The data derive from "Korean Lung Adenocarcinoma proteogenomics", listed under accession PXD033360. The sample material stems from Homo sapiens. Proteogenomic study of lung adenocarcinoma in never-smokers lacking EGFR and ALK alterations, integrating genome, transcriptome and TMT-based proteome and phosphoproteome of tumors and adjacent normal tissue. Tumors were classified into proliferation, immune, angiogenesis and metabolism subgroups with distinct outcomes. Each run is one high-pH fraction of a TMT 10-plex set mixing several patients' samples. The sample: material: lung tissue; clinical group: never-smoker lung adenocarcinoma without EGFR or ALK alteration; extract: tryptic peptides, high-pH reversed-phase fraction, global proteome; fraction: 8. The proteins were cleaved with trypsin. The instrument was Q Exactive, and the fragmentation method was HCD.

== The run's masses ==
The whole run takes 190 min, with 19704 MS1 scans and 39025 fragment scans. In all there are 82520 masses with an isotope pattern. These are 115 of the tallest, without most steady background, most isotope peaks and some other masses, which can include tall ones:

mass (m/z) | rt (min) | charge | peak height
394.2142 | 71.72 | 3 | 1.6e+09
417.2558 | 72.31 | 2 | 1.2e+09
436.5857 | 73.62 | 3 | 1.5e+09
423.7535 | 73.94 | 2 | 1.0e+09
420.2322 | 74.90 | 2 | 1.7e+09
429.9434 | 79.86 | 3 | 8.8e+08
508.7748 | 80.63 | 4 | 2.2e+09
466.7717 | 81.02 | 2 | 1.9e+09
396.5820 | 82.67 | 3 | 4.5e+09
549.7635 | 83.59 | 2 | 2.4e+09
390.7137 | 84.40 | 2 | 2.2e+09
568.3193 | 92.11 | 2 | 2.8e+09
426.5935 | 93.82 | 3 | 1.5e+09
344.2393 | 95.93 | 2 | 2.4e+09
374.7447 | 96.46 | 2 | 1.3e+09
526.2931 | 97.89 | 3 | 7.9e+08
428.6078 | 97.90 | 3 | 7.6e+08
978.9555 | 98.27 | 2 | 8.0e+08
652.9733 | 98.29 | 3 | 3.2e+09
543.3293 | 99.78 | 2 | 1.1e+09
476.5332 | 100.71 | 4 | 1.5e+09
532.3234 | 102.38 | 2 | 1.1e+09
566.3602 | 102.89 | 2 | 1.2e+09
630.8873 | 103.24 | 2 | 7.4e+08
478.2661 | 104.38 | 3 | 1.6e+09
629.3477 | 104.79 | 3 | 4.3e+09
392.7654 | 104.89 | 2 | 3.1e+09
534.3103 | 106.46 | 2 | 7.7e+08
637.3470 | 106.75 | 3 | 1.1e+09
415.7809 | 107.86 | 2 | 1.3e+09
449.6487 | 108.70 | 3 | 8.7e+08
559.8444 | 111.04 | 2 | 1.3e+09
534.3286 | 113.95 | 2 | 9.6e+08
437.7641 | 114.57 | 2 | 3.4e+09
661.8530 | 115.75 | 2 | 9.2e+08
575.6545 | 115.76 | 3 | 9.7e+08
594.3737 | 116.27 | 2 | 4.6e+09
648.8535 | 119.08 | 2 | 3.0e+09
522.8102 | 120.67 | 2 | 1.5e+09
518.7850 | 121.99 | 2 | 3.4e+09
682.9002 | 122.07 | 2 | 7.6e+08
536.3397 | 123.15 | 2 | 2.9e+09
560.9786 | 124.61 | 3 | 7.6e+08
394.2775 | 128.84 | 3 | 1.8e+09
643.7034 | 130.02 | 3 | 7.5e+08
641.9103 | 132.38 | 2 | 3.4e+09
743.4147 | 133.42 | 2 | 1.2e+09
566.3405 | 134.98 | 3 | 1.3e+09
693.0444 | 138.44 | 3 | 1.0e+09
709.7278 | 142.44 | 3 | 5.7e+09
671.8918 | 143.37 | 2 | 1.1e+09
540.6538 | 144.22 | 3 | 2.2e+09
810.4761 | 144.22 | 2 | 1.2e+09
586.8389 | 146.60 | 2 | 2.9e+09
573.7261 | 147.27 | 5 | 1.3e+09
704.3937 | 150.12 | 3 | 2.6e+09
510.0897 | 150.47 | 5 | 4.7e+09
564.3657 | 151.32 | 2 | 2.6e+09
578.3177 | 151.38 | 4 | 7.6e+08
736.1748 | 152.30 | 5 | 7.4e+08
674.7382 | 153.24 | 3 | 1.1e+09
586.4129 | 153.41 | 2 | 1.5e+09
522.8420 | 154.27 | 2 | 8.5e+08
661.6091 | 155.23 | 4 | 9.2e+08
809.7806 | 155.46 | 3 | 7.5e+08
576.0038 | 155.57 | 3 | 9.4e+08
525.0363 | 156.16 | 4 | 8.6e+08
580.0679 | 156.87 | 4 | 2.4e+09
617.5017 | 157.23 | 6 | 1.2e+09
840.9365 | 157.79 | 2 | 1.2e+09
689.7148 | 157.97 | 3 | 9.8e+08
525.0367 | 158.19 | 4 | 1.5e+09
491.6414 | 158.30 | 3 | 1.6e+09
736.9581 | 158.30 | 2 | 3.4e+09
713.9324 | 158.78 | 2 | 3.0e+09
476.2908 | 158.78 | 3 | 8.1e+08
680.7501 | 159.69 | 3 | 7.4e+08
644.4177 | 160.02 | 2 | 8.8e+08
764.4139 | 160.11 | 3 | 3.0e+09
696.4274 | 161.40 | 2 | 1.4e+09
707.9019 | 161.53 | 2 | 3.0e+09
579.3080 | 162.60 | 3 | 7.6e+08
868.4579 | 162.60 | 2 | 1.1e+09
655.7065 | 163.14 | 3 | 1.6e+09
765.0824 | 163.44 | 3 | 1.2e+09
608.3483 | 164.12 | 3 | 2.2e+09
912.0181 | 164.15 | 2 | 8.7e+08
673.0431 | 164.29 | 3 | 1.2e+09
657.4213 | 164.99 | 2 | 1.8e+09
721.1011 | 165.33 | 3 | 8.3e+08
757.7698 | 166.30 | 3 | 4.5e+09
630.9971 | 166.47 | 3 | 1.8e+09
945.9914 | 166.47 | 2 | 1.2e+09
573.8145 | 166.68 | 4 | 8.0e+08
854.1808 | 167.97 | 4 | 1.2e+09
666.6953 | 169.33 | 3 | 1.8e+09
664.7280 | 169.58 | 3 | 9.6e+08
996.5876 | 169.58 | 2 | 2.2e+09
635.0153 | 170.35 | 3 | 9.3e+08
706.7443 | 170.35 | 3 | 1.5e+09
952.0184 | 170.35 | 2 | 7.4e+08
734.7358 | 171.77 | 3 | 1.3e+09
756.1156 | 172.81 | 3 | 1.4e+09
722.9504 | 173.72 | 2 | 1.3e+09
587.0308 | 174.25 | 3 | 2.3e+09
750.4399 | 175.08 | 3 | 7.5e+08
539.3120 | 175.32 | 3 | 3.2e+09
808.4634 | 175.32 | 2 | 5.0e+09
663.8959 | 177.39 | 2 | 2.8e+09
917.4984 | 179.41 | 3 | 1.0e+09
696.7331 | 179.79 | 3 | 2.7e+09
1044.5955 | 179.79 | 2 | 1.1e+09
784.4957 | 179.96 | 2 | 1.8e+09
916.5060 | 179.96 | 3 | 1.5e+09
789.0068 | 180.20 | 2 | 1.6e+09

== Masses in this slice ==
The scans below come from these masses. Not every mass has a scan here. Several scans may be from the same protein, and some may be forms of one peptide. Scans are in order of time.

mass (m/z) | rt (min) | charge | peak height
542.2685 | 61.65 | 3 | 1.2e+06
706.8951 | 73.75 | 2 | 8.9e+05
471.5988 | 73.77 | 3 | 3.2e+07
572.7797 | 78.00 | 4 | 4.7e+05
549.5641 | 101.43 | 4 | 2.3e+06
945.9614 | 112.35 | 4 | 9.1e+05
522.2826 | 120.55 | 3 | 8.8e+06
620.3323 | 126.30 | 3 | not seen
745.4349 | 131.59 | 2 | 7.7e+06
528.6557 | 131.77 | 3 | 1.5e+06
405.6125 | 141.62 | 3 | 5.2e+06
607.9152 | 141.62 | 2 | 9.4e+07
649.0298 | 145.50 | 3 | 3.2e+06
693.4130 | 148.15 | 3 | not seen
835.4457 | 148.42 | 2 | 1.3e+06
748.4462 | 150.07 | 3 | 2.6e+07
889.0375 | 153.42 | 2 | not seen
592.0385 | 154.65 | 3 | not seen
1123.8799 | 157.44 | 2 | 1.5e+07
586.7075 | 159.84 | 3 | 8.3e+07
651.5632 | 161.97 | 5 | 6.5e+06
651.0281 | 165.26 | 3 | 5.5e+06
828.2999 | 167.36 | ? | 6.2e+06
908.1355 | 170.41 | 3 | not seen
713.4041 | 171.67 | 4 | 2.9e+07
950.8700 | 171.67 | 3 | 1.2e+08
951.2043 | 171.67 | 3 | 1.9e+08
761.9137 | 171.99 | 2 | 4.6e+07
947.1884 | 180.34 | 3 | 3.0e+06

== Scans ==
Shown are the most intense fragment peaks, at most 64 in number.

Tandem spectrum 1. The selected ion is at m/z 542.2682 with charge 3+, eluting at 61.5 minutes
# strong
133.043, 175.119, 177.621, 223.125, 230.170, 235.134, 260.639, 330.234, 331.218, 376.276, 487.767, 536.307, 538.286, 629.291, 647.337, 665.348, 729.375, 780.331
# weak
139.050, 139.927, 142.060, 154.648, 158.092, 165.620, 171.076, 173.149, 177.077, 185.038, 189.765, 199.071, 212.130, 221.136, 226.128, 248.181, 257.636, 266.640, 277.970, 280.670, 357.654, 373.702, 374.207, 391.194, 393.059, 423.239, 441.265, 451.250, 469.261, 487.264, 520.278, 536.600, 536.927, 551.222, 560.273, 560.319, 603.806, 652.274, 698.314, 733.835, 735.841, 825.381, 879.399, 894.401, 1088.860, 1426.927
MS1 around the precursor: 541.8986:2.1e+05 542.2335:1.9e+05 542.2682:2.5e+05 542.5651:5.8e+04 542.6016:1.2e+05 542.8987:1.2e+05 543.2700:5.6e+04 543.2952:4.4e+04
Labelled peaks:
175.119: y1 +R
391.194: y3 +SE
551.222: y4 +C[Carbamidomethyl]
652.274: y5 +T
780.331: y6 +Q
879.399: y7 +V
280.670: b3(2+) +[TMT6plex]-SSR
373.702: b5(2+) +GE
423.239: b6(2+) +V
487.264: b7(2+) +Q
158.092: y1-NH3
729.375: b5-NH3
536.600: parent-NH3(3+)
133.043: C(cam) immonium
230.170: intact tag
Top candidate: [TMT6plex]-SSRGEVQTC[Carbamidomethyl]SER (firm)
Source protein: V-type immunoglobulin domain-containing suppressor of T-cell activation (VSIR, Q9H7M9)

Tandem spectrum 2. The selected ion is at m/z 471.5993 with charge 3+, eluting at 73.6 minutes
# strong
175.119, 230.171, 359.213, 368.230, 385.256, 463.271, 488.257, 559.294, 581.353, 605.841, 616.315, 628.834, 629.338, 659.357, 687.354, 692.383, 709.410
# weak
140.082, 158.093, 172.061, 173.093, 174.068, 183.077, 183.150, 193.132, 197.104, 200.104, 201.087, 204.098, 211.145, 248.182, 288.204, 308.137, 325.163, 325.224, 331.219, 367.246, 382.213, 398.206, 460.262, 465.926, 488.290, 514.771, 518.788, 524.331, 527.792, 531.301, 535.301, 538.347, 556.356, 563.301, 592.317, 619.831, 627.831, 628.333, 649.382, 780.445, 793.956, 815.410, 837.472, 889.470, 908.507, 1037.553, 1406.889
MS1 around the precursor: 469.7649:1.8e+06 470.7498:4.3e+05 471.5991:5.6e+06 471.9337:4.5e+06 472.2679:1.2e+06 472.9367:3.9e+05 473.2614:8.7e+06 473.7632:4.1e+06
Labelled peaks:
175.119: y1 +R
288.204: y2 +L
385.256: y3 +P
193.132: y3(2+)
463.271: y9(2+)
527.792: y10(2+) +E
359.213: b1 +[TMT6plex]-E
488.257: b2 +E
559.294: b3 +A
616.315: b4 +G
687.354: b5 +A
815.410: b6 +Q
514.771: b8(2+) +GR
563.301: b9(2+) +P
158.093: y1-NH3
367.246: y3-H2O
368.230: y3-NH3
524.331: y4-NH3
581.353: y5-NH3
709.410: y6-NH3
780.445: y7-NH3
837.472: y8-NH3
908.507: y9-NH3
1037.553: y10-NH3
518.788: y10-H2O(2+)
331.219: a1
460.262: a2
531.301: a3
659.357: a5
465.926: parent-NH3(3+)
173.093: internal EA-CO
183.077: internal EA-H2O
183.150: internal PL-CO
200.104: internal AQ
201.087: internal EA
211.145: internal PL
230.171: intact tag
Top candidate: [TMT6plex]-EEAGAQGRPLR (firm)
Source protein: Phostensin (PPP1R18, Q6NYC8)

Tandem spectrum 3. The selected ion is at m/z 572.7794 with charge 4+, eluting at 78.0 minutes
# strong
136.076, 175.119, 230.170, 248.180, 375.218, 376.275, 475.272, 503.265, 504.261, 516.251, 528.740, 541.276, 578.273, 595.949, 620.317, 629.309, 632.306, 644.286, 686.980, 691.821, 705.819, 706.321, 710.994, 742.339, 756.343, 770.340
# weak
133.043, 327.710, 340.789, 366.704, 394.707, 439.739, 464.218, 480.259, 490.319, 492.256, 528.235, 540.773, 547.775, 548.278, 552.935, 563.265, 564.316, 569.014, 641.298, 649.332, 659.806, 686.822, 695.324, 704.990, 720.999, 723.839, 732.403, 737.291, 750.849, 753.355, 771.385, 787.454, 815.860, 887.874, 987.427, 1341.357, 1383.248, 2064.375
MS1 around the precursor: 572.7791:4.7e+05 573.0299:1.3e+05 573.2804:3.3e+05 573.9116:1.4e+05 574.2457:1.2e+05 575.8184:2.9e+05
Labelled peaks:
376.275: y1 +K[TMT6plex]
375.218: y4(2+) +C[Carbamidomethyl]GR
439.739: y5(2+) +E
504.261: y6(2+) +E
547.775: y7(2+) +S
629.309: y8(2+) +Y
686.822: y9(2+) +D
750.849: y10(2+) +Q
552.935: y11(3+) +R
595.949: y12(3+) +E
503.265: b3 +[TMT6plex]-SGE
632.306: b4 +E
394.707: b5(2+) +R
516.251: b7(2+) +QD
641.298: b9(2+) +YS
705.819: b10(2+) +E
770.340: b11(2+) +E
732.403: y4-NH3
366.704: y4-NH3(2+)
742.339: y10-NH3(2+)
771.385: b5-NH3
475.272: a3
133.043: C(cam) immonium
136.076: Y immonium
230.170: intact tag
706.321: b10(2+) isotope
Top candidate: [TMT6plex]-SGEERQDYSEEC[Carbamidomethyl]GRK[TMT6plex] (firm)
Source protein: Phostensin (PPP1R18, Q6NYC8)

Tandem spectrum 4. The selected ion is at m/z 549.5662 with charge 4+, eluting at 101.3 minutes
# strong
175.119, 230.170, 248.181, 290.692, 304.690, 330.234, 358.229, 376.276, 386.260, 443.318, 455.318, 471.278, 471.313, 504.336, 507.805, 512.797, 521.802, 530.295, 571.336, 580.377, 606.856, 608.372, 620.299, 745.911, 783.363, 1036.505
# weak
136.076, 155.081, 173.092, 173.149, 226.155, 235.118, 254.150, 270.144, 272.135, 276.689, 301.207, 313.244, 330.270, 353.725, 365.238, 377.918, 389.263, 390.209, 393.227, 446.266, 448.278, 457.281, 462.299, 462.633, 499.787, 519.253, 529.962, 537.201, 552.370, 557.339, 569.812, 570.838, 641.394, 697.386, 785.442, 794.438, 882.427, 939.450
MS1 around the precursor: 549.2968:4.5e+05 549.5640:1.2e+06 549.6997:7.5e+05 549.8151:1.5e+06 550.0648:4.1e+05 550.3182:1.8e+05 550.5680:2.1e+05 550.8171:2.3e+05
Labelled peaks:
175.119: y1 +R
390.209: y3 +TN
519.253: y4 +E
620.299: y5 +T
783.363: y6 +Y
882.427: y7 +V
939.450: y8 +G
1036.505: y9 +P
697.386: y10(2+) +K[TMT6plex]
745.911: y11(2+) +P
794.438: y12(2+) +P
529.962: y12(3+)
358.229: b1 +[TMT6plex]-Q
471.313: b2 +I
608.372: b3 +H
304.690: b3(2+)
580.377: b6(2+) +PPK[TMT6plex]
272.135: y2-NH3
393.227: b5-NH3(2+)
330.234: a1
443.318: a2
155.081: internal PG
235.118: internal HP
254.150: internal PGV
455.318: internal PK[TMT6plex]
552.370: internal PPK[TMT6plex]
136.076: Y immonium
230.170: intact tag
530.295: y12(3+) isotope
Top candidate: [TMT6plex]-QIHPPK[TMT6plex]PGVYTETNR (firm)
Source protein: Sciellin (SCEL, O95171)

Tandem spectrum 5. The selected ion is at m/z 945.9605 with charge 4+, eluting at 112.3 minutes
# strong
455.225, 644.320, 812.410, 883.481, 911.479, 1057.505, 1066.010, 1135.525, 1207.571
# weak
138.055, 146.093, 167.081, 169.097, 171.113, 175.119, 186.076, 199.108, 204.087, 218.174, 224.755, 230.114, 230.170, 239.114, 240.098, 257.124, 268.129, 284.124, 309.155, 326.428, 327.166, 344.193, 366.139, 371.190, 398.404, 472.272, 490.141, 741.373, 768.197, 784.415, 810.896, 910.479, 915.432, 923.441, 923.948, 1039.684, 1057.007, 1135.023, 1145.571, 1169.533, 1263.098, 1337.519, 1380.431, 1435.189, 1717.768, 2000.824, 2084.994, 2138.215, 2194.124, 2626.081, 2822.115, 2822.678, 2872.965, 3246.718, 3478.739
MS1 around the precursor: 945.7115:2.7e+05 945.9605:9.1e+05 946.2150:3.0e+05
Labelled peaks:
175.119: y1 +R
455.225: y12(3+)
923.441: y16(2+)
1066.010: y19(2+) +PST
1207.571: y22(2+) +PAD
472.272: b3 +[TMT6plex]-GGQ
644.320: b5 +GD
741.373: b6 +P
812.410: b7 +A
911.479: b8 +V
1145.571: y10-NH3
1057.007: y19-H2O(2+)
1057.505: y19-NH3(2+)
784.415: a7
883.481: a8
169.097: internal PA
171.113: internal AV
199.108: internal PT
230.114: internal TQ
257.124: internal QQ
284.124: internal DPA
309.155: internal PTQ-H2O
327.166: internal PTQ
230.170: intact tag
923.948: y16(2+) isotope
Top candidate: [TMT6plex]-GGQGDPAVPTQQPADPSTPEQQNSPSGSEQFVRR isolated at M+2 (fair); alternatively [TMT6plex]-GGQGDPAVPTQQ[Deamidated]PADPSTPEQQNSPSGSEQFVRR isolated at M+1 (speculative); alternatively [TMT6plex]-GGQGDPAVPTQ[Deamidated]QPADPSTPEQQNSPSGSEQFVRR isolated at M+1 (speculative)
The 1 Da shift has two readings: isotope or deamidation.
Source protein: Zinc finger protein 185 (ZNF185, O15231)

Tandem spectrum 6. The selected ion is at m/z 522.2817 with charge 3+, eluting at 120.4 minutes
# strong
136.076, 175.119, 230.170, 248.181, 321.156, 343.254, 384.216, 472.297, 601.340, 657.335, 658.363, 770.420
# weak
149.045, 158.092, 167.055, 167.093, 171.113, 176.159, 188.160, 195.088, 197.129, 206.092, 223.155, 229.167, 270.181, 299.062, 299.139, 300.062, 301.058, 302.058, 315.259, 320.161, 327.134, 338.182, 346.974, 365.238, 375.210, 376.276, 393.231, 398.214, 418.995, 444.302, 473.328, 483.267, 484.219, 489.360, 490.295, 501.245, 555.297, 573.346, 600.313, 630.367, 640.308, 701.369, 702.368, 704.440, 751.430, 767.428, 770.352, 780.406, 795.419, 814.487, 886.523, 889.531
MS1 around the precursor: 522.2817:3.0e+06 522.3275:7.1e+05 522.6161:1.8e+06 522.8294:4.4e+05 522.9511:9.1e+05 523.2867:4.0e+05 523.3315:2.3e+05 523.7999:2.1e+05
Labelled peaks:
175.119: y1 +R
338.182: y2 +Y
501.245: y3 +Y
600.313: y4 +V
657.335: y5 +G
770.420: y6 +I
343.254: b1 +[TMT6plex]-I
472.297: b2 +E
601.340: b3 +E
658.363: b4 +G
795.419: b5 +H
398.214: b5(2+)
483.267: b7(2+) +IG
158.092: y1-NH3
321.156: y2-NH3
484.219: y3-NH3
640.308: y5-NH3
315.259: a1
444.302: a2
573.346: a3
630.367: a4
767.428: a5
167.093: internal GH-CO
171.113: internal IG
195.088: internal GH
270.181: internal IGV
299.139: internal YY-CO
320.161: internal GVY
327.134: internal YY
136.076: Y immonium
230.170: intact tag
Top candidate: [TMT6plex]-IEEGHIGVYYR (firm)
Source protein: Erlin-2 (ERLIN2, O94905)

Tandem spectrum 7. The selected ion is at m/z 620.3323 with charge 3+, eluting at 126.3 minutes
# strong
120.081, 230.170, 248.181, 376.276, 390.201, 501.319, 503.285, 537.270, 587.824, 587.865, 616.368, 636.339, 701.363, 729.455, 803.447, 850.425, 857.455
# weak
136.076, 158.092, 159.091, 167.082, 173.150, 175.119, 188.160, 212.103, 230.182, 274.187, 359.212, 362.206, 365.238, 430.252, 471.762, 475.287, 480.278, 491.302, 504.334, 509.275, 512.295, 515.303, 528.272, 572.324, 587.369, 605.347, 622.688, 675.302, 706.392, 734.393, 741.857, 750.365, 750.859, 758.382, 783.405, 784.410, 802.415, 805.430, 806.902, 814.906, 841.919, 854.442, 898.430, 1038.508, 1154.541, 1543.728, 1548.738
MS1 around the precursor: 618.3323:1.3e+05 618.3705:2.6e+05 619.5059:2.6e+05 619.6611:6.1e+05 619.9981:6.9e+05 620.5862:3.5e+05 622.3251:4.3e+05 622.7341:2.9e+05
Labelled peaks:
376.276: y1 +K[TMT6plex]
491.302: y2 +D
605.347: y3 +N
706.392: y4 +T
803.447: y5 +P
480.278: y6(2+) +R
734.393: y10(2+)
390.201: b1 +[TMT6plex]-C[Carbamidomethyl]
537.270: b2 +F
636.339: b3 +V
783.405: b4 +F
898.430: b5 +D
471.762: y6-NH3(2+)
362.206: a1
509.275: a2
120.081: F immonium
230.170: intact tag
784.410: b4 isotope
Top candidate: [TMT6plex]-C[Carbamidomethyl]FVFDRPTNDK[TMT6plex] isolated at M+2 (firm)
Source protein: Guanylate-binding protein 6 (GBP6, Q6ZN66) (or a close relative)

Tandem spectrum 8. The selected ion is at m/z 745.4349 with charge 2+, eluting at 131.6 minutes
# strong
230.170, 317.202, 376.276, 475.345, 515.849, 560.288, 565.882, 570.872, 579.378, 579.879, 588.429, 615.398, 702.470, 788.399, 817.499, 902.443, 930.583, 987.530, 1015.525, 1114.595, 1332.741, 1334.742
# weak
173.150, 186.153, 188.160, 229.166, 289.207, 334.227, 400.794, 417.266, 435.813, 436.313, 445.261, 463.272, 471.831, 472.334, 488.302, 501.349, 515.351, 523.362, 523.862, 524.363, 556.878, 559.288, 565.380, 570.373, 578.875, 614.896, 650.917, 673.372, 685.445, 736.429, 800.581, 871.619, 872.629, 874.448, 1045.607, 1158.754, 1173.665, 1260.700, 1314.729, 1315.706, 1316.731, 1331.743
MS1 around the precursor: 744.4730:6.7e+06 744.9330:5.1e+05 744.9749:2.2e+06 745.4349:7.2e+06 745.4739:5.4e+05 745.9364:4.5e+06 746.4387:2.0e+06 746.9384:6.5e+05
Labelled peaks:
376.276: y1 +K[TMT6plex]
475.345: y2 +V
588.429: y3 +I
702.470: y4 +N
817.499: y5 +D
930.583: y6 +L
1045.607: y7 +D
1173.665: y8 +Q
317.202: b1 +[TMT6plex]-S
445.261: b2 +Q
560.288: b3 +D
673.372: b4 +L
788.399: b5 +D
902.443: b6 +N
1015.525: b7 +I
1114.595: b8 +V
685.445: y4-NH3
289.207: a1
417.266: a2
874.448: a6
987.530: a7
736.429: parent-H2O(2+)
230.170: intact tag
Top candidate: [TMT6plex]-SQDLDNIVK[TMT6plex] (firm)
Source protein: Sciellin (SCEL, O95171)

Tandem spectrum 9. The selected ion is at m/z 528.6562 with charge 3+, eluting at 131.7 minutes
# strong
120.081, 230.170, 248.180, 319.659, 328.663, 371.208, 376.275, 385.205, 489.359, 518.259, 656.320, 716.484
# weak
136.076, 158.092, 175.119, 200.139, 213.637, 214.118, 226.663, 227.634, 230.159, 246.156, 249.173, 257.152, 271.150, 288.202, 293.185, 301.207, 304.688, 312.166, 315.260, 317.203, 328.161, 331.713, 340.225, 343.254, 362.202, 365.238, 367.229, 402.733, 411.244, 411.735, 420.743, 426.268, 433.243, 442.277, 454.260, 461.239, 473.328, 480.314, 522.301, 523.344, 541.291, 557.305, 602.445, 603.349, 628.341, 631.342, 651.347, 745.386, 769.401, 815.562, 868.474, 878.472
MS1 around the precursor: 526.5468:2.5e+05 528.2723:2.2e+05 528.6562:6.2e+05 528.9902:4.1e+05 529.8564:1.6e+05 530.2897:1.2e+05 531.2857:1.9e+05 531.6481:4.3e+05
Labelled peaks:
376.275: y1 +K[TMT6plex]
489.359: y2 +I
602.445: y3 +L
716.484: y4 +N
815.562: y5 +V
317.203: b1 +[TMT6plex]-S
454.260: b2 +H
227.634: b2(2+)
541.291: b3 +S
271.150: b3(2+)
656.320: b4 +D
328.663: b4(2+)
769.401: b5 +I
385.205: b5(2+)
868.474: b6 +V
319.659: b4-H2O(2+)
426.268: a2
214.118: internal VN
230.170: intact tag
Top candidate: [TMT6plex]-SHSDIVNLIK[TMT6plex] (firm)
Source protein: Membrane-associated guanylate kinase, WW and PDZ domain-containing protein 1 (MAGI1, Q96QZ7)

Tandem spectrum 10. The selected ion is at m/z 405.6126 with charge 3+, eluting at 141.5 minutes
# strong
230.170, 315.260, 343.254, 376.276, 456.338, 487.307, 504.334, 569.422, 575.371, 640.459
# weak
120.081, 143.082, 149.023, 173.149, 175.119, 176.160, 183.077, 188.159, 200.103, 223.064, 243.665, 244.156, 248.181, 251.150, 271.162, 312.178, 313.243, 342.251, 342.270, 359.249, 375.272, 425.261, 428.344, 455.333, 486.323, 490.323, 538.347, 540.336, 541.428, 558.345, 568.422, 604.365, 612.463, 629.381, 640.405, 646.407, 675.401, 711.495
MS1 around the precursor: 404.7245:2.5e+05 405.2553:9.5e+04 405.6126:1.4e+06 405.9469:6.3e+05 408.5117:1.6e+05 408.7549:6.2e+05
Labelled peaks:
376.276: y1 +K[TMT6plex]
504.334: y2 +Q
575.371: y3 +A
646.407: y4 +A
343.254: b1 +[TMT6plex]-L
456.338: b2 +L
569.422: b3 +I
640.459: b4 +A
711.495: b5 +A
359.249: y1-NH3
486.323: y2-H2O
487.307: y2-NH3
244.156: y2-NH3(2+)
558.345: y3-NH3
629.381: y4-NH3
315.260: a1
428.344: a2
541.428: a3
612.463: a4
143.082: internal AA
200.103: internal AQ
230.170: intact tag
Top candidate: [TMT6plex]-LLIAAQK[TMT6plex] (firm)
Source protein: Erlin-2 (ERLIN2, O94905) (or a close relative)
Probably mixed in: [TMT6plex]-LFNAIIHR (3+), giving y1 175.119, y2 312.178, y3 425.261, b2 490.323, y4 538.347, b3 604.365, b4 675.401

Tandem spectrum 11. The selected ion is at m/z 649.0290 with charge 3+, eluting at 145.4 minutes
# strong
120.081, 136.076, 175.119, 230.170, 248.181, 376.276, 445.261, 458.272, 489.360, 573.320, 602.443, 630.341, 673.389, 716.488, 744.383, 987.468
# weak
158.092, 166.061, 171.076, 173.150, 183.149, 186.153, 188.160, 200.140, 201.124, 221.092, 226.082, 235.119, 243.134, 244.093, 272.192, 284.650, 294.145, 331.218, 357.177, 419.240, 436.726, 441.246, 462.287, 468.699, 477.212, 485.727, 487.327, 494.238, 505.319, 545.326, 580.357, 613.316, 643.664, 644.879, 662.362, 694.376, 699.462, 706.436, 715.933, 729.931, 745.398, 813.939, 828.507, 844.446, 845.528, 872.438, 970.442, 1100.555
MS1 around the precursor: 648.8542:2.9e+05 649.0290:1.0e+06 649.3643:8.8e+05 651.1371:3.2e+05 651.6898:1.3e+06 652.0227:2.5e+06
Labelled peaks:
376.276: y1 +K[TMT6plex]
489.360: y2 +I
602.443: y3 +L
716.488: y4 +N
845.528: y5 +E
331.218: b1 +[TMT6plex]-T
445.261: b2 +N
573.320: b3 +Q
630.341: b4 +G
744.383: b5 +N
872.438: b6 +Q
987.468: b7 +D
1100.555: b8 +L
699.462: y4-NH3
828.507: y5-NH3
613.316: b4-NH3
970.442: b7-NH3
545.326: a3
844.446: a6
243.134: internal LE
244.093: internal QD
357.177: internal QDL
230.170: intact tag
Top candidate: [TMT6plex]-TNQGNQDLENLIK[TMT6plex] (firm)
Source protein: Sciellin (SCEL, O95171)

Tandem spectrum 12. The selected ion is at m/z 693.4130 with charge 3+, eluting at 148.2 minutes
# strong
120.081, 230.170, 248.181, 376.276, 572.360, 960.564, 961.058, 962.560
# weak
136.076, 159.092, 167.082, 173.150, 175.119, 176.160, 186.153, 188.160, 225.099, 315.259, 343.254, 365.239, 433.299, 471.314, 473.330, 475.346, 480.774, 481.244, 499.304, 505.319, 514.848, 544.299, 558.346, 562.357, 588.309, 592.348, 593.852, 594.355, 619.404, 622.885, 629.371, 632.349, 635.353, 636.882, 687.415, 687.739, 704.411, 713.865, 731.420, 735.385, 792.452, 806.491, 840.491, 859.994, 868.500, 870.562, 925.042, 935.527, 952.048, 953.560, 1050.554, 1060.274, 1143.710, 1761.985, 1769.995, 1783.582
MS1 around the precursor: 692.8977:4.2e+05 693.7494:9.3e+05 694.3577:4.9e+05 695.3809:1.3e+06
Labelled peaks:
376.276: y1 +K[TMT6plex]
505.319: y2 +E
592.348: y3 +S
806.491: y5 +IT
935.527: y6 +E
1050.554: y7 +D
704.411: y8(2+) +K[TMT6plex]
868.500: y11(2+) +QSL
343.254: b1 +[TMT6plex]-I
471.314: b2 +Q
558.346: b3 +S
514.848: b5(2+) +LK[TMT6plex]
1143.710: b6 +D
572.360: b6(2+)
636.882: b7(2+) +E
859.994: y11-NH3(2+)
315.259: a1
687.415: parent-H2O(3+)
687.739: parent-NH3(3+)
230.170: intact tag
Top candidate: [TMT6plex]-IQSLK[TMT6plex]DEITSEK[TMT6plex] (firm)
Source protein: Intraflagellar transport protein 52 homolog (IFT52, Q9Y366)

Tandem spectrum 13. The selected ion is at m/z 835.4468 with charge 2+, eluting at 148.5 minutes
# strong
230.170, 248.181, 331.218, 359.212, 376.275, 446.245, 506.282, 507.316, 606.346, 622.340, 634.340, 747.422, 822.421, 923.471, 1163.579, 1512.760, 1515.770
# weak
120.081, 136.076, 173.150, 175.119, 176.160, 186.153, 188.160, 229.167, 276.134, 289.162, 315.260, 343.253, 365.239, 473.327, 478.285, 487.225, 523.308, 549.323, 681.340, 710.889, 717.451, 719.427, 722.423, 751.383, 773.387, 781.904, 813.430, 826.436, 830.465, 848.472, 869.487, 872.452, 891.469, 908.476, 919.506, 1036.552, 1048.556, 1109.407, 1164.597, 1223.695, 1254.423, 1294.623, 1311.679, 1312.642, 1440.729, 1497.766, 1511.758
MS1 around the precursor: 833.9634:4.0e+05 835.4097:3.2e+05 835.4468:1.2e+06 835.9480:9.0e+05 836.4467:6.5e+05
Labelled peaks:
376.275: y1 +K[TMT6plex]
507.316: y2 +M
622.340: y3 +D
751.383: y4 +E
822.421: y5 +A
923.471: y6 +T
1036.552: y7 +L
1311.679: y9 +FQ
359.212: b1 +[TMT6plex]-E
506.282: b2 +F
634.340: b3 +Q
747.422: b4 +L
848.472: b5 +T
919.506: b6 +A
1048.556: b7 +E
1163.579: b8 +D
1294.623: b9 +M
830.465: b5-H2O
331.218: a1
478.285: a2
606.346: a3
719.427: a4
826.436: parent-H2O(2+)
276.134: internal FQ
120.081: F immonium
230.170: intact tag
Top candidate: [TMT6plex]-EFQLTAEDMK[TMT6plex] (firm)
Source protein: Aldo-keto reductase family 1 member C3 (AKR1C3, P42330)

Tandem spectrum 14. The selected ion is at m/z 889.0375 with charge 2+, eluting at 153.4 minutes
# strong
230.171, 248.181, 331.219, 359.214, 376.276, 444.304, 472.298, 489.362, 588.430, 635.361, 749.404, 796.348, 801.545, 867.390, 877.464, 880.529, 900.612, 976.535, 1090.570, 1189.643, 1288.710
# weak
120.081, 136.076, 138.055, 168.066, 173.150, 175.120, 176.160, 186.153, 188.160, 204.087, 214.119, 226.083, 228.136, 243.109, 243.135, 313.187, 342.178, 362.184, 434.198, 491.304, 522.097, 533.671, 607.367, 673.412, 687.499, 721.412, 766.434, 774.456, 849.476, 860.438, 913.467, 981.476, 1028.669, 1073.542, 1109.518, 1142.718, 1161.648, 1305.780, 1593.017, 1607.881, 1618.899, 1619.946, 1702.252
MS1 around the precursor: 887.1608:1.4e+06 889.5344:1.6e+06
Labelled peaks:
376.276: y1 +K[TMT6plex]
489.362: y2 +L
588.430: y3 +V
687.499: y4 +V
801.545: y5 +N
900.612: y6 +V
1028.669: y7 +Q
1142.718: y8 +N
1305.780: y9 +Y
359.214: b1 +[TMT6plex]-E
472.298: b2 +I
635.361: b3 +Y
749.404: b4 +N
877.464: b5 +Q
976.535: b6 +V
1090.570: b7 +N
1189.643: b8 +V
1288.710: b9 +V
860.438: b5-NH3
1073.542: b7-NH3
331.219: a1
444.304: a2
607.367: a3
721.412: a4
1161.648: a8
880.529: parent-NH3(2+)
214.119: internal VN
228.136: internal QV
243.109: internal NQ
313.187: internal VNV
342.178: internal NQV
136.076: Y immonium
230.171: intact tag
Top candidate: [TMT6plex]-EIYNQVNVVLK[TMT6plex] (firm)
Source protein: CYFIP-related Rac1 interactor B (CYRIB, Q9NUQ9)

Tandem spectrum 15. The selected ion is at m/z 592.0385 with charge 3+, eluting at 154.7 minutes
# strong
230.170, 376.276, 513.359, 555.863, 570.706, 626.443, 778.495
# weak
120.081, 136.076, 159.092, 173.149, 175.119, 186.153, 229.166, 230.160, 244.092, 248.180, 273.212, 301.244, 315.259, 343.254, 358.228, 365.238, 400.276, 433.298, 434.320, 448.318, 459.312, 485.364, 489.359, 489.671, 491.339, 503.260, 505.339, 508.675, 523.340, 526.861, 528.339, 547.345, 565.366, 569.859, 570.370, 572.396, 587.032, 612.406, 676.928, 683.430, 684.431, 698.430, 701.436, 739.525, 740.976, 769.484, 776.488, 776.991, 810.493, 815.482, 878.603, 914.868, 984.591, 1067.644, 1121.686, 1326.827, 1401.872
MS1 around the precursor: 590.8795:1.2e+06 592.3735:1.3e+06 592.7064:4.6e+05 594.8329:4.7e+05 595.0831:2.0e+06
Labelled peaks:
376.276: y1 +K[TMT6plex]
343.254: b1 +[TMT6plex]-L
400.276: b2 +G
513.359: b3 +I
626.443: b4 +I
739.525: b5 +L
448.318: b6(2+) +R
505.339: b7(2+) +N
569.859: b8(2+) +E
459.312: y2-CH4SO
572.396: y3-CH4SO
701.436: y4-CH4SO
815.482: y5-CH4SO
878.603: b6-NH3
1121.686: b8-NH3
315.259: a1
485.364: a3
570.706: parent-CH4SO(3+)
230.170: intact tag
Top candidate: [TMT6plex]-LGIILRNELM[Oxidation]K[TMT6plex] (firm)
Source protein: Ornithine aminotransferase, mitochondrial (OAT, P04181)

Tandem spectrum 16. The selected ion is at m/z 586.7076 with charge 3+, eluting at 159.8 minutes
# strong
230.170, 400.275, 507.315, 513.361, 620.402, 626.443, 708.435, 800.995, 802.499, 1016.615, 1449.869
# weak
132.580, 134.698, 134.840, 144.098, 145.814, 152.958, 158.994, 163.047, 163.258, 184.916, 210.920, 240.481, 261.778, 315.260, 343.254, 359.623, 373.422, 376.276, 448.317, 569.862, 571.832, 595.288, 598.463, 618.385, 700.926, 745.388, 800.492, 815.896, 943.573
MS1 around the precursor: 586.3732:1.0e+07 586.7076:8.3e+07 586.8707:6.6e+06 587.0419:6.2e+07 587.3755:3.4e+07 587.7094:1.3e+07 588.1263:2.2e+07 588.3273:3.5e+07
Compared with scan 15, this peptide measures about 15.99 Da lighter. Shared peaks include scan 15's b1, b2, b3, b4, b6(2+), b8(2+) and y1.
Labelled peaks:
376.276: y1 +K[TMT6plex]
507.315: y2 +M
620.402: y3 +L
708.435: y10(2+)
343.254: b1 +[TMT6plex]-L
400.275: b2 +G
513.361: b3 +I
626.443: b4 +I
448.317: b6(2+) +LR
569.862: b8(2+) +NE
315.260: a1
230.170: intact tag
Top candidate: [TMT6plex]-LGIILRNELMK[TMT6plex] (firm)
Source protein: Ornithine aminotransferase, mitochondrial (OAT, P04181)

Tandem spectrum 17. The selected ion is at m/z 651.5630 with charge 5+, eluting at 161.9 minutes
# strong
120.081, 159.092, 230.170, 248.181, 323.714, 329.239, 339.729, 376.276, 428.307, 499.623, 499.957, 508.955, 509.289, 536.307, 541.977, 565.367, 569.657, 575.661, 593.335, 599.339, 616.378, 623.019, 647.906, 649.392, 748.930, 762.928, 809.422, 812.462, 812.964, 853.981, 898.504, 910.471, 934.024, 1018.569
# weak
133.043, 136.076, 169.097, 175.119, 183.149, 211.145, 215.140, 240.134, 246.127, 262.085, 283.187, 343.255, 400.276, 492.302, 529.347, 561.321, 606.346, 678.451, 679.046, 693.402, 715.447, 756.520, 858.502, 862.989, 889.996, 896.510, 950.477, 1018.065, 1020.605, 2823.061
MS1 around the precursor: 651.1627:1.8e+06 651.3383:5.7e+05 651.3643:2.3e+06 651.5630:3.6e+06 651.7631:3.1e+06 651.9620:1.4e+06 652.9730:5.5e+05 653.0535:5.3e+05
Labelled peaks:
376.276: y1 +K[TMT6plex]
536.307: y2 +C[Carbamidomethyl]
649.392: y3 +L
809.422: y4 +C[Carbamidomethyl]
910.471: y5 +T
329.239: b1 +[TMT6plex]-V
428.307: b2 +V
565.367: b3 +H
283.187: b3(2+)
678.451: b4 +L
339.729: b4(2+)
1020.605: b7 +LND
133.043: C(cam) immonium
230.170: intact tag
Top candidate: [TMT6plex]-VVHLLNDQHM[Oxidation]GVVTAAVSLITC[Carbamidomethyl]LC[Carbamidomethyl]K[TMT6plex] isolated at M+1 (good)
Source protein: AP-2 complex subunit alpha-1 (AP2A1, O95782)

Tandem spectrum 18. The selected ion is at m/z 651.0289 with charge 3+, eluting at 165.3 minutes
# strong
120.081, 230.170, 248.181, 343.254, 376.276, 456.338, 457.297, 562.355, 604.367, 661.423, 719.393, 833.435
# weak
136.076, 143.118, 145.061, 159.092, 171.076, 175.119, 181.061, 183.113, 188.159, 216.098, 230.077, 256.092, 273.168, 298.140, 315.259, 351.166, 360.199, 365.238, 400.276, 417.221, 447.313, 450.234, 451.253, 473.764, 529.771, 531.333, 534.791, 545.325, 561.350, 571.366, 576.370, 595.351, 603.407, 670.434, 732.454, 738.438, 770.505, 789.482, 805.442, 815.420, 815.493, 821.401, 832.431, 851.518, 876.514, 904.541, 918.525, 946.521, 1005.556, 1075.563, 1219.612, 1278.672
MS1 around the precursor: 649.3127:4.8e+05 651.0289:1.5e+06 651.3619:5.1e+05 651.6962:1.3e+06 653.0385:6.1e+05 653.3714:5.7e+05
Labelled peaks:
376.276: y1 +K[TMT6plex]
562.355: y2 +W
661.423: y3 +V
732.454: y4 +A
789.482: y5 +G
876.514: y6 +S
1005.556: y7 +E
343.254: b1 +[TMT6plex]-L
400.276: b2 +G
457.297: b3 +G
604.367: b4 +F
719.393: b5 +D
833.435: b6 +N
946.521: b7 +I
1075.563: b8 +E
1219.612: b10 +SG
545.325: y2-NH3
273.168: y2-NH3(2+)
815.420: b6-H2O
315.259: a1
576.370: a4
805.442: a6
918.525: a7
145.061: internal SG
216.098: internal SGA
230.077: internal DN
120.081: F immonium
159.092: W immonium
230.170: intact tag
Top candidate: [TMT6plex]-LGGFDNIESGAVWK[TMT6plex] (firm)
Source protein: AT-rich interactive domain-containing protein 4B (ARID4B, Q4LE39)

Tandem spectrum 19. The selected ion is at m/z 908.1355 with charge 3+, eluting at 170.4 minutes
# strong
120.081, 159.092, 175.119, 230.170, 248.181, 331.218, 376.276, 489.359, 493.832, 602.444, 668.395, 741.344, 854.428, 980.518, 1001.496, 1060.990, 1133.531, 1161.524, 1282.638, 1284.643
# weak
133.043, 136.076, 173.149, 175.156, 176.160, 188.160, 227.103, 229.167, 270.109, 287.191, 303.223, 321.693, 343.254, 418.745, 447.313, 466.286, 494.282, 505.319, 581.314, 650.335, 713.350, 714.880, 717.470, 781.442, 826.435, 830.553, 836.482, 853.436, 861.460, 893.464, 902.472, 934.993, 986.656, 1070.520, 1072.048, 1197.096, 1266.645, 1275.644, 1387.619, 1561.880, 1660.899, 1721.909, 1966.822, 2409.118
Labelled peaks:
376.276: y1 +K[TMT6plex]
489.359: y2 +L
602.444: y3 +L
717.470: y4 +D
830.553: y5 +L
986.656: y6 +R
493.832: y6(2+)
668.395: y9(2+) +SFD
1561.880: y11 +PE
781.442: y11(2+)
1721.909: y12 +C[Carbamidomethyl]
861.460: y12(2+)
934.993: y13(2+) +F
331.218: b1 +[TMT6plex]-T
494.282: b2 +Y
581.314: b3 +S
741.344: b4 +C[Carbamidomethyl]
854.428: b5 +I
1001.496: b6 +F
1161.524: b7 +C[Carbamidomethyl]
1387.619: b9 +PE
1060.990: b15(2+)
303.223: a1
466.286: a2
713.350: a4
826.435: a5
1133.531: a7
227.103: internal PE
120.081: F immonium
133.043: C(cam) immonium
136.076: Y immonium
230.170: intact tag
Top candidate: [TMT6plex]-TYSC[Carbamidomethyl]IFC[Carbamidomethyl]PESFDRLDLLK[TMT6plex] (firm)
Source protein: Isoform 6 of PR domain zinc finger protein 10 (PRDM10, Q9NQV6-6) (or a close relative)

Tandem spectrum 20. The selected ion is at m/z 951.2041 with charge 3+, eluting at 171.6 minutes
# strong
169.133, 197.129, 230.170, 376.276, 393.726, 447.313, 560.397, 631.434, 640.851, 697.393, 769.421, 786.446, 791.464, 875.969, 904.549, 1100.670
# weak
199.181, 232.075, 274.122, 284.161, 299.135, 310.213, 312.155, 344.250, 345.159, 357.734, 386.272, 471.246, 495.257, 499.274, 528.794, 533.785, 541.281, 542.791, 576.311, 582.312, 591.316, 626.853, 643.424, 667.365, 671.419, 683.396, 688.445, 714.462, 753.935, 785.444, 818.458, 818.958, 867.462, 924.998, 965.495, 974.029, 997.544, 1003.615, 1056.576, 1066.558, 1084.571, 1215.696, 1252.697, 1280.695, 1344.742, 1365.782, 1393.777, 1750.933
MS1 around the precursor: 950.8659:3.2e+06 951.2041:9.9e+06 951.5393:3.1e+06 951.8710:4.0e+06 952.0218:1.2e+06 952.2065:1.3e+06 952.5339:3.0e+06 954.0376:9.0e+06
Labelled peaks:
376.276: y1 +K[TMT6plex]
447.313: y2 +A
560.397: y3 +L
631.434: y4 +A
791.464: y5 +C[Carbamidomethyl]
904.549: y6 +L
1003.615: y7 +V
1100.670: y8 +P
1215.696: y9 +D
1344.742: y10 +E
386.272: b1 +[TMT6plex]-R
671.419: b3 +WV
786.446: b4 +D
393.726: b4(2+)
997.544: b6 +PN
499.274: b6(2+)
1084.571: b7 +S
542.791: b7(2+)
591.316: b8(2+) +P
1280.695: b9 +V
640.851: b9(2+)
1393.777: b10 +L
697.393: b10(2+)
753.935: b11(2+) +L
818.458: b12(2+) +E
1750.933: b13 +D
875.969: b13(2+)
974.029: b15(2+) +PV
769.421: b4-NH3
1066.558: b7-H2O
533.785: b7-H2O(2+)
582.312: b8-H2O(2+)
867.462: b13-NH3(2+)
643.424: a3
1056.576: a7
1252.697: a9
1365.782: a10
169.133: internal PV-CO
197.129: internal PV
232.075: internal C[Carbamidomethyl]A
274.122: internal LC[Carbamidomethyl]
284.161: internal SPV
299.135: internal PNS
310.213: internal PVL
312.155: internal VDP
345.159: internal LC[Carbamidomethyl]A
471.246: internal LLED
495.257: internal PNSPV
541.281: internal PVLC[Carbamidomethyl]A
667.365: internal PVLLED
230.170: intact tag
818.958: b12(2+) isotope
Top candidate: [TMT6plex]-RWVDPNSPVLLEDPVLC[Carbamidomethyl]ALAK[TMT6plex] isolated at M+1 (firm)
Source protein: Aldo-keto reductase family 1 member C3 (AKR1C3, P42330)

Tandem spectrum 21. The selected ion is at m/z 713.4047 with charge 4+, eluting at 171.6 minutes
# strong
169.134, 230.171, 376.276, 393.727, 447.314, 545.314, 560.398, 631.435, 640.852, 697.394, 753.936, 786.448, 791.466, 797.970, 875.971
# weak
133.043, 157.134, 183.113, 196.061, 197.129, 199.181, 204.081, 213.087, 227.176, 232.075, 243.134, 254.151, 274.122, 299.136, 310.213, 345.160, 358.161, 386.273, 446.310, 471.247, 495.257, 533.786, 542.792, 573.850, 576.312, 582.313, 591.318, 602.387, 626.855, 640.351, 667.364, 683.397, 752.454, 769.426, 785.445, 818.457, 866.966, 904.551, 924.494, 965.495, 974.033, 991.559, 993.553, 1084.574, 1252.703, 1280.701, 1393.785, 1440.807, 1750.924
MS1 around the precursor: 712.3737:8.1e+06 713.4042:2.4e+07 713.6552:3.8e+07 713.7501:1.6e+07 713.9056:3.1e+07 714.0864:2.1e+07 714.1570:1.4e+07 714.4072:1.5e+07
Labelled peaks:
376.276: y1 +K[TMT6plex]
447.314: y2 +A
560.398: y3 +L
631.435: y4 +A
791.466: y5 +C[Carbamidomethyl]
904.551: y6 +L
386.273: b1 +[TMT6plex]-R
786.448: b4 +WVD
393.727: b4(2+)
1084.574: b7 +PNS
542.792: b7(2+)
591.318: b8(2+) +P
1280.701: b9 +V
640.852: b9(2+)
1393.785: b10 +L
697.394: b10(2+)
753.936: b11(2+) +L
818.457: b12(2+) +E
1750.924: b13 +D
875.971: b13(2+)
924.494: b14(2+) +P
974.033: b15(2+) +V
1440.807: y11-NH3
769.426: b4-NH3
533.786: b7-H2O(2+)
582.313: b8-H2O(2+)
866.966: b13-H2O(2+)
1252.703: a9
169.134: internal PV-CO
197.129: internal PV
199.181: internal LL-CO
204.081: internal C[Carbamidomethyl]A-CO
213.087: internal DP
227.176: internal LL
232.075: internal C[Carbamidomethyl]A
243.134: internal LE
274.122: internal LC[Carbamidomethyl]
299.136: internal PNS
310.213: internal PVL
345.160: internal LC[Carbamidomethyl]A
358.161: internal LED
471.247: internal LLED
495.257: internal PNSPV
667.364: internal PVLLED
133.043: C(cam) immonium
230.171: intact tag
Top candidate: [TMT6plex]-RWVDPNSPVLLEDPVLC[Carbamidomethyl]ALAK[TMT6plex] (firm)
Source protein: Aldo-keto reductase family 1 member C3 (AKR1C3, P42330)

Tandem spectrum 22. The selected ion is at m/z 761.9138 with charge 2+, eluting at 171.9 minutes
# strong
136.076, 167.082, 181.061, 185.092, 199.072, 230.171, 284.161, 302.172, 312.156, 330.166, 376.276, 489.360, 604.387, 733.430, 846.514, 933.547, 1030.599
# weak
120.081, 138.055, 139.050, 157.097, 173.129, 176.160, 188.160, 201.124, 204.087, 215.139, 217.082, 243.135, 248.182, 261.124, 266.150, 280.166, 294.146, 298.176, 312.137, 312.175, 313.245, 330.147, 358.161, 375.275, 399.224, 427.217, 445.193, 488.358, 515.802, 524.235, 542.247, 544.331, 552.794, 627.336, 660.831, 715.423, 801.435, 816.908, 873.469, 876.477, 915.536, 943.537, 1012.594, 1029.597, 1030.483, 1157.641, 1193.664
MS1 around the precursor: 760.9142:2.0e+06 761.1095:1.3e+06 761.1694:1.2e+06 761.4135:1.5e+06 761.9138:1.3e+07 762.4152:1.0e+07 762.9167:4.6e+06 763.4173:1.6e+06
Labelled peaks:
376.276: y1 +K[TMT6plex]
489.360: y2 +L
604.387: y3 +D
733.430: y4 +E
846.514: y5 +L
933.547: y6 +S
1030.599: y7 +P
515.802: y7(2+)
1193.664: y8 +Y
217.082: b2 +[Acetyl]-SS
330.166: b3 +L
715.423: y4-H2O
915.536: y6-H2O
1012.594: y7-H2O
199.072: b2-H2O
312.156: b3-H2O
302.172: a3
157.097: internal PS-CO
167.082: internal PS-H2O
173.129: internal SL-CO
185.092: internal PS
201.124: internal SL
215.139: internal LE-CO
243.135: internal LE
261.124: internal YP
280.166: internal PSL-H2O
298.176: internal PSL
358.161: internal LED
427.217: internal PSLE
445.193: internal SLED
542.247: internal PSLED
136.076: Y immonium
230.171: intact tag
Top candidate: [Acetyl]-SSLYPSLEDLK[TMT6plex] (firm)
Source protein: Syntenin-2 (SDCBP2, Q9H190)

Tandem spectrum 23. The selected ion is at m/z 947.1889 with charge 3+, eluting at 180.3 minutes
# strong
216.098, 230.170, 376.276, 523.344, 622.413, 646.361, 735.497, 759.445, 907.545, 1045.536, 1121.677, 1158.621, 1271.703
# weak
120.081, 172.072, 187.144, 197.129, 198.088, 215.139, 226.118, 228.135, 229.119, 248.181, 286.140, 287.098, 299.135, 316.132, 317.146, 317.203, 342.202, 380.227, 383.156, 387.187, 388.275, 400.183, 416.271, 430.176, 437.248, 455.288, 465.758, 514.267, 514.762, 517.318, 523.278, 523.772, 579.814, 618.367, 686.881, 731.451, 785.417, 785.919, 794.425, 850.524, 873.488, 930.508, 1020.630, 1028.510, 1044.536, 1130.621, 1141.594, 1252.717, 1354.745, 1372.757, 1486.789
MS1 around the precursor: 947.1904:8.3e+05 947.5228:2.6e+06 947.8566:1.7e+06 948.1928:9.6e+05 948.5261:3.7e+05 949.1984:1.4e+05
Labelled peaks:
376.276: y1 +K[TMT6plex]
523.344: y2 +F
622.413: y3 +V
735.497: y4 +I
850.524: y5 +D
907.545: y6 +G
1020.630: y7 +L
1121.677: y8 +T
1252.717: y9 +M
317.203: b1 +[TMT6plex]-S
416.271: b2 +V
517.318: b3 +T
646.361: b4 +E
759.445: b5 +L
873.488: b6 +N
930.508: b7 +G
1045.536: b8 +D
1158.621: b9 +I
1271.703: b10 +I
1372.757: b11 +T
1486.789: b12 +N
1028.510: b8-NH3
1141.594: b9-NH3
1354.745: b11-H2O
388.275: a2
618.367: a4
731.451: a5
1130.621: a9
172.072: internal NG
187.144: internal IT-CO
197.129: internal IT-H2O
198.088: internal TN-H2O
215.139: internal IT
216.098: internal TN
228.135: internal LN
229.119: internal DI
286.140: internal GDI
287.098: internal NGD
299.135: internal TNT-H2O
317.146: internal TNT
342.202: internal DII
387.187: internal TLGD
400.183: internal LNGD
120.081: F immonium
230.170: intact tag
Top candidate: [TMT6plex]-SVTELNGDIITNTMTLGDIVFK[TMT6plex] (firm)
Source protein: Isoform 6 of PR domain zinc finger protein 10 (PRDM10, Q9NQV6-6) (or a close relative)

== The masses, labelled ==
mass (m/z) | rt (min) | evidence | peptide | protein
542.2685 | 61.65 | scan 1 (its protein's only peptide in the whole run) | [TMT6plex]-SSRGEVQTC[Carbamidomethyl]SER | VSIR (rests on one peptide)
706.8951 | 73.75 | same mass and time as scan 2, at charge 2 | [TMT6plex]-EEAGAQGRPLR | PPP1R18
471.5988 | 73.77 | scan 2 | [TMT6plex]-EEAGAQGRPLR | PPP1R18
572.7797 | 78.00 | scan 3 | [TMT6plex]-SGEERQDYSEEC[Carbamidomethyl]GRK[TMT6plex] | PPP1R18
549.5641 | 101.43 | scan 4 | [TMT6plex]-QIHPPK[TMT6plex]PGVYTETNR | SCEL
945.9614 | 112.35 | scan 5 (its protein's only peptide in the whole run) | [TMT6plex]-GGQGDPAVPTQQPADPSTPEQQNSPSGSEQFVRR isolated at M+2 (uncertain) | ZNF185 (rests on one peptide)
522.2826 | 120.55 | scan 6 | [TMT6plex]-IEEGHIGVYYR | ERLIN2
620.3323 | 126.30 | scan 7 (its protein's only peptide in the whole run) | [TMT6plex]-C[Carbamidomethyl]FVFDRPTNDK[TMT6plex] isolated at M+2 | GBP6 (or a close relative) (rests on one peptide)
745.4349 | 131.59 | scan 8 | [TMT6plex]-SQDLDNIVK[TMT6plex] | SCEL
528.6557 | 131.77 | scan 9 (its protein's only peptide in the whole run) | [TMT6plex]-SHSDIVNLIK[TMT6plex] | MAGI1 (rests on one peptide)
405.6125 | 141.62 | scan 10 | [TMT6plex]-LLIAAQK[TMT6plex] | ERLIN2 (or a close relative)
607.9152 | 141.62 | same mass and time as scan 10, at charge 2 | [TMT6plex]-LLIAAQK[TMT6plex] | ERLIN2 (or a close relative)
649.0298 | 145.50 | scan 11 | [TMT6plex]-TNQGNQDLENLIK[TMT6plex] | SCEL
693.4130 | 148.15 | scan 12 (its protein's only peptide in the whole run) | [TMT6plex]-IQSLK[TMT6plex]DEITSEK[TMT6plex] | IFT52 (rests on one peptide)
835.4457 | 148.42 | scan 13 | [TMT6plex]-EFQLTAEDMK[TMT6plex] | AKR1C3
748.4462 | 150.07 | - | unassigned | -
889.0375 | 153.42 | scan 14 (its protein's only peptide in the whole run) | [TMT6plex]-EIYNQVNVVLK[TMT6plex] | CYRIB (rests on one peptide)
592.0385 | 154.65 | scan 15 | [TMT6plex]-LGIILRNELM[Oxidation]K[TMT6plex] | OAT
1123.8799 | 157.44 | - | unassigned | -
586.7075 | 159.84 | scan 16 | [TMT6plex]-LGIILRNELMK[TMT6plex] | OAT
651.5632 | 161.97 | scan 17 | [TMT6plex]-VVHLLNDQHM[Oxidation]GVVTAAVSLITC[Carbamidomethyl]LC[Carbamidomethyl]K[TMT6plex] isolated at M+1 | AP2A1
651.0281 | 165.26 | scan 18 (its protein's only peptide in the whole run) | [TMT6plex]-LGGFDNIESGAVWK[TMT6plex] | ARID4B (rests on one peptide)
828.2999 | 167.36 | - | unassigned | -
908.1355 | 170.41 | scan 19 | [TMT6plex]-TYSC[Carbamidomethyl]IFC[Carbamidomethyl]PESFDRLDLLK[TMT6plex] | PRDM10 (or a close relative)
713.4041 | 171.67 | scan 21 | [TMT6plex]-RWVDPNSPVLLEDPVLC[Carbamidomethyl]ALAK[TMT6plex] | AKR1C3
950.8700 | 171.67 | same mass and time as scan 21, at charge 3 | [TMT6plex]-RWVDPNSPVLLEDPVLC[Carbamidomethyl]ALAK[TMT6plex] | AKR1C3
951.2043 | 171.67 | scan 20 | [TMT6plex]-RWVDPNSPVLLEDPVLC[Carbamidomethyl]ALAK[TMT6plex] isolated at M+1 | AKR1C3
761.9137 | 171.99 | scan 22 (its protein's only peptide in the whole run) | [Acetyl]-SSLYPSLEDLK[TMT6plex] | SDCBP2 (rests on one peptide)
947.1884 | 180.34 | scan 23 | [TMT6plex]-SVTELNGDIITNTMTLGDIVFK[TMT6plex] | PRDM10 (or a close relative)

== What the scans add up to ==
- Scans 2 and 3: 2 peptides of Phostensin (PPP1R18, Q6NYC8). These scans cover residues 265-279 and 381-391 of its 613 residues.
- Scans 4, 8 and 11: 3 peptides of Sciellin (SCEL, O95171). These scans cover residues 210-224, 232-240 and 443-455 of its 688 residues.
- Scans 6 and 10: 2 peptides of Erlin-2 (ERLIN2, O94905). These scans cover residues 26-36 and 193-199 of its 339 residues. 1 of the peptides could also come from a close relative.
- Scans 13, 20 and 21: 2 peptides of Aldo-keto reductase family 1 member C3 (AKR1C3, P42330). These scans cover residues 226-246 and 285-294 of its 323 residues.
- Scans 19 and 23: 2 peptides of Isoform 6 of PR domain zinc finger protein 10 (PRDM10, Q9NQV6-6). These scans cover residues 583-600 and 1187-1208 of its 1214 residues. Each could also come from a close relative.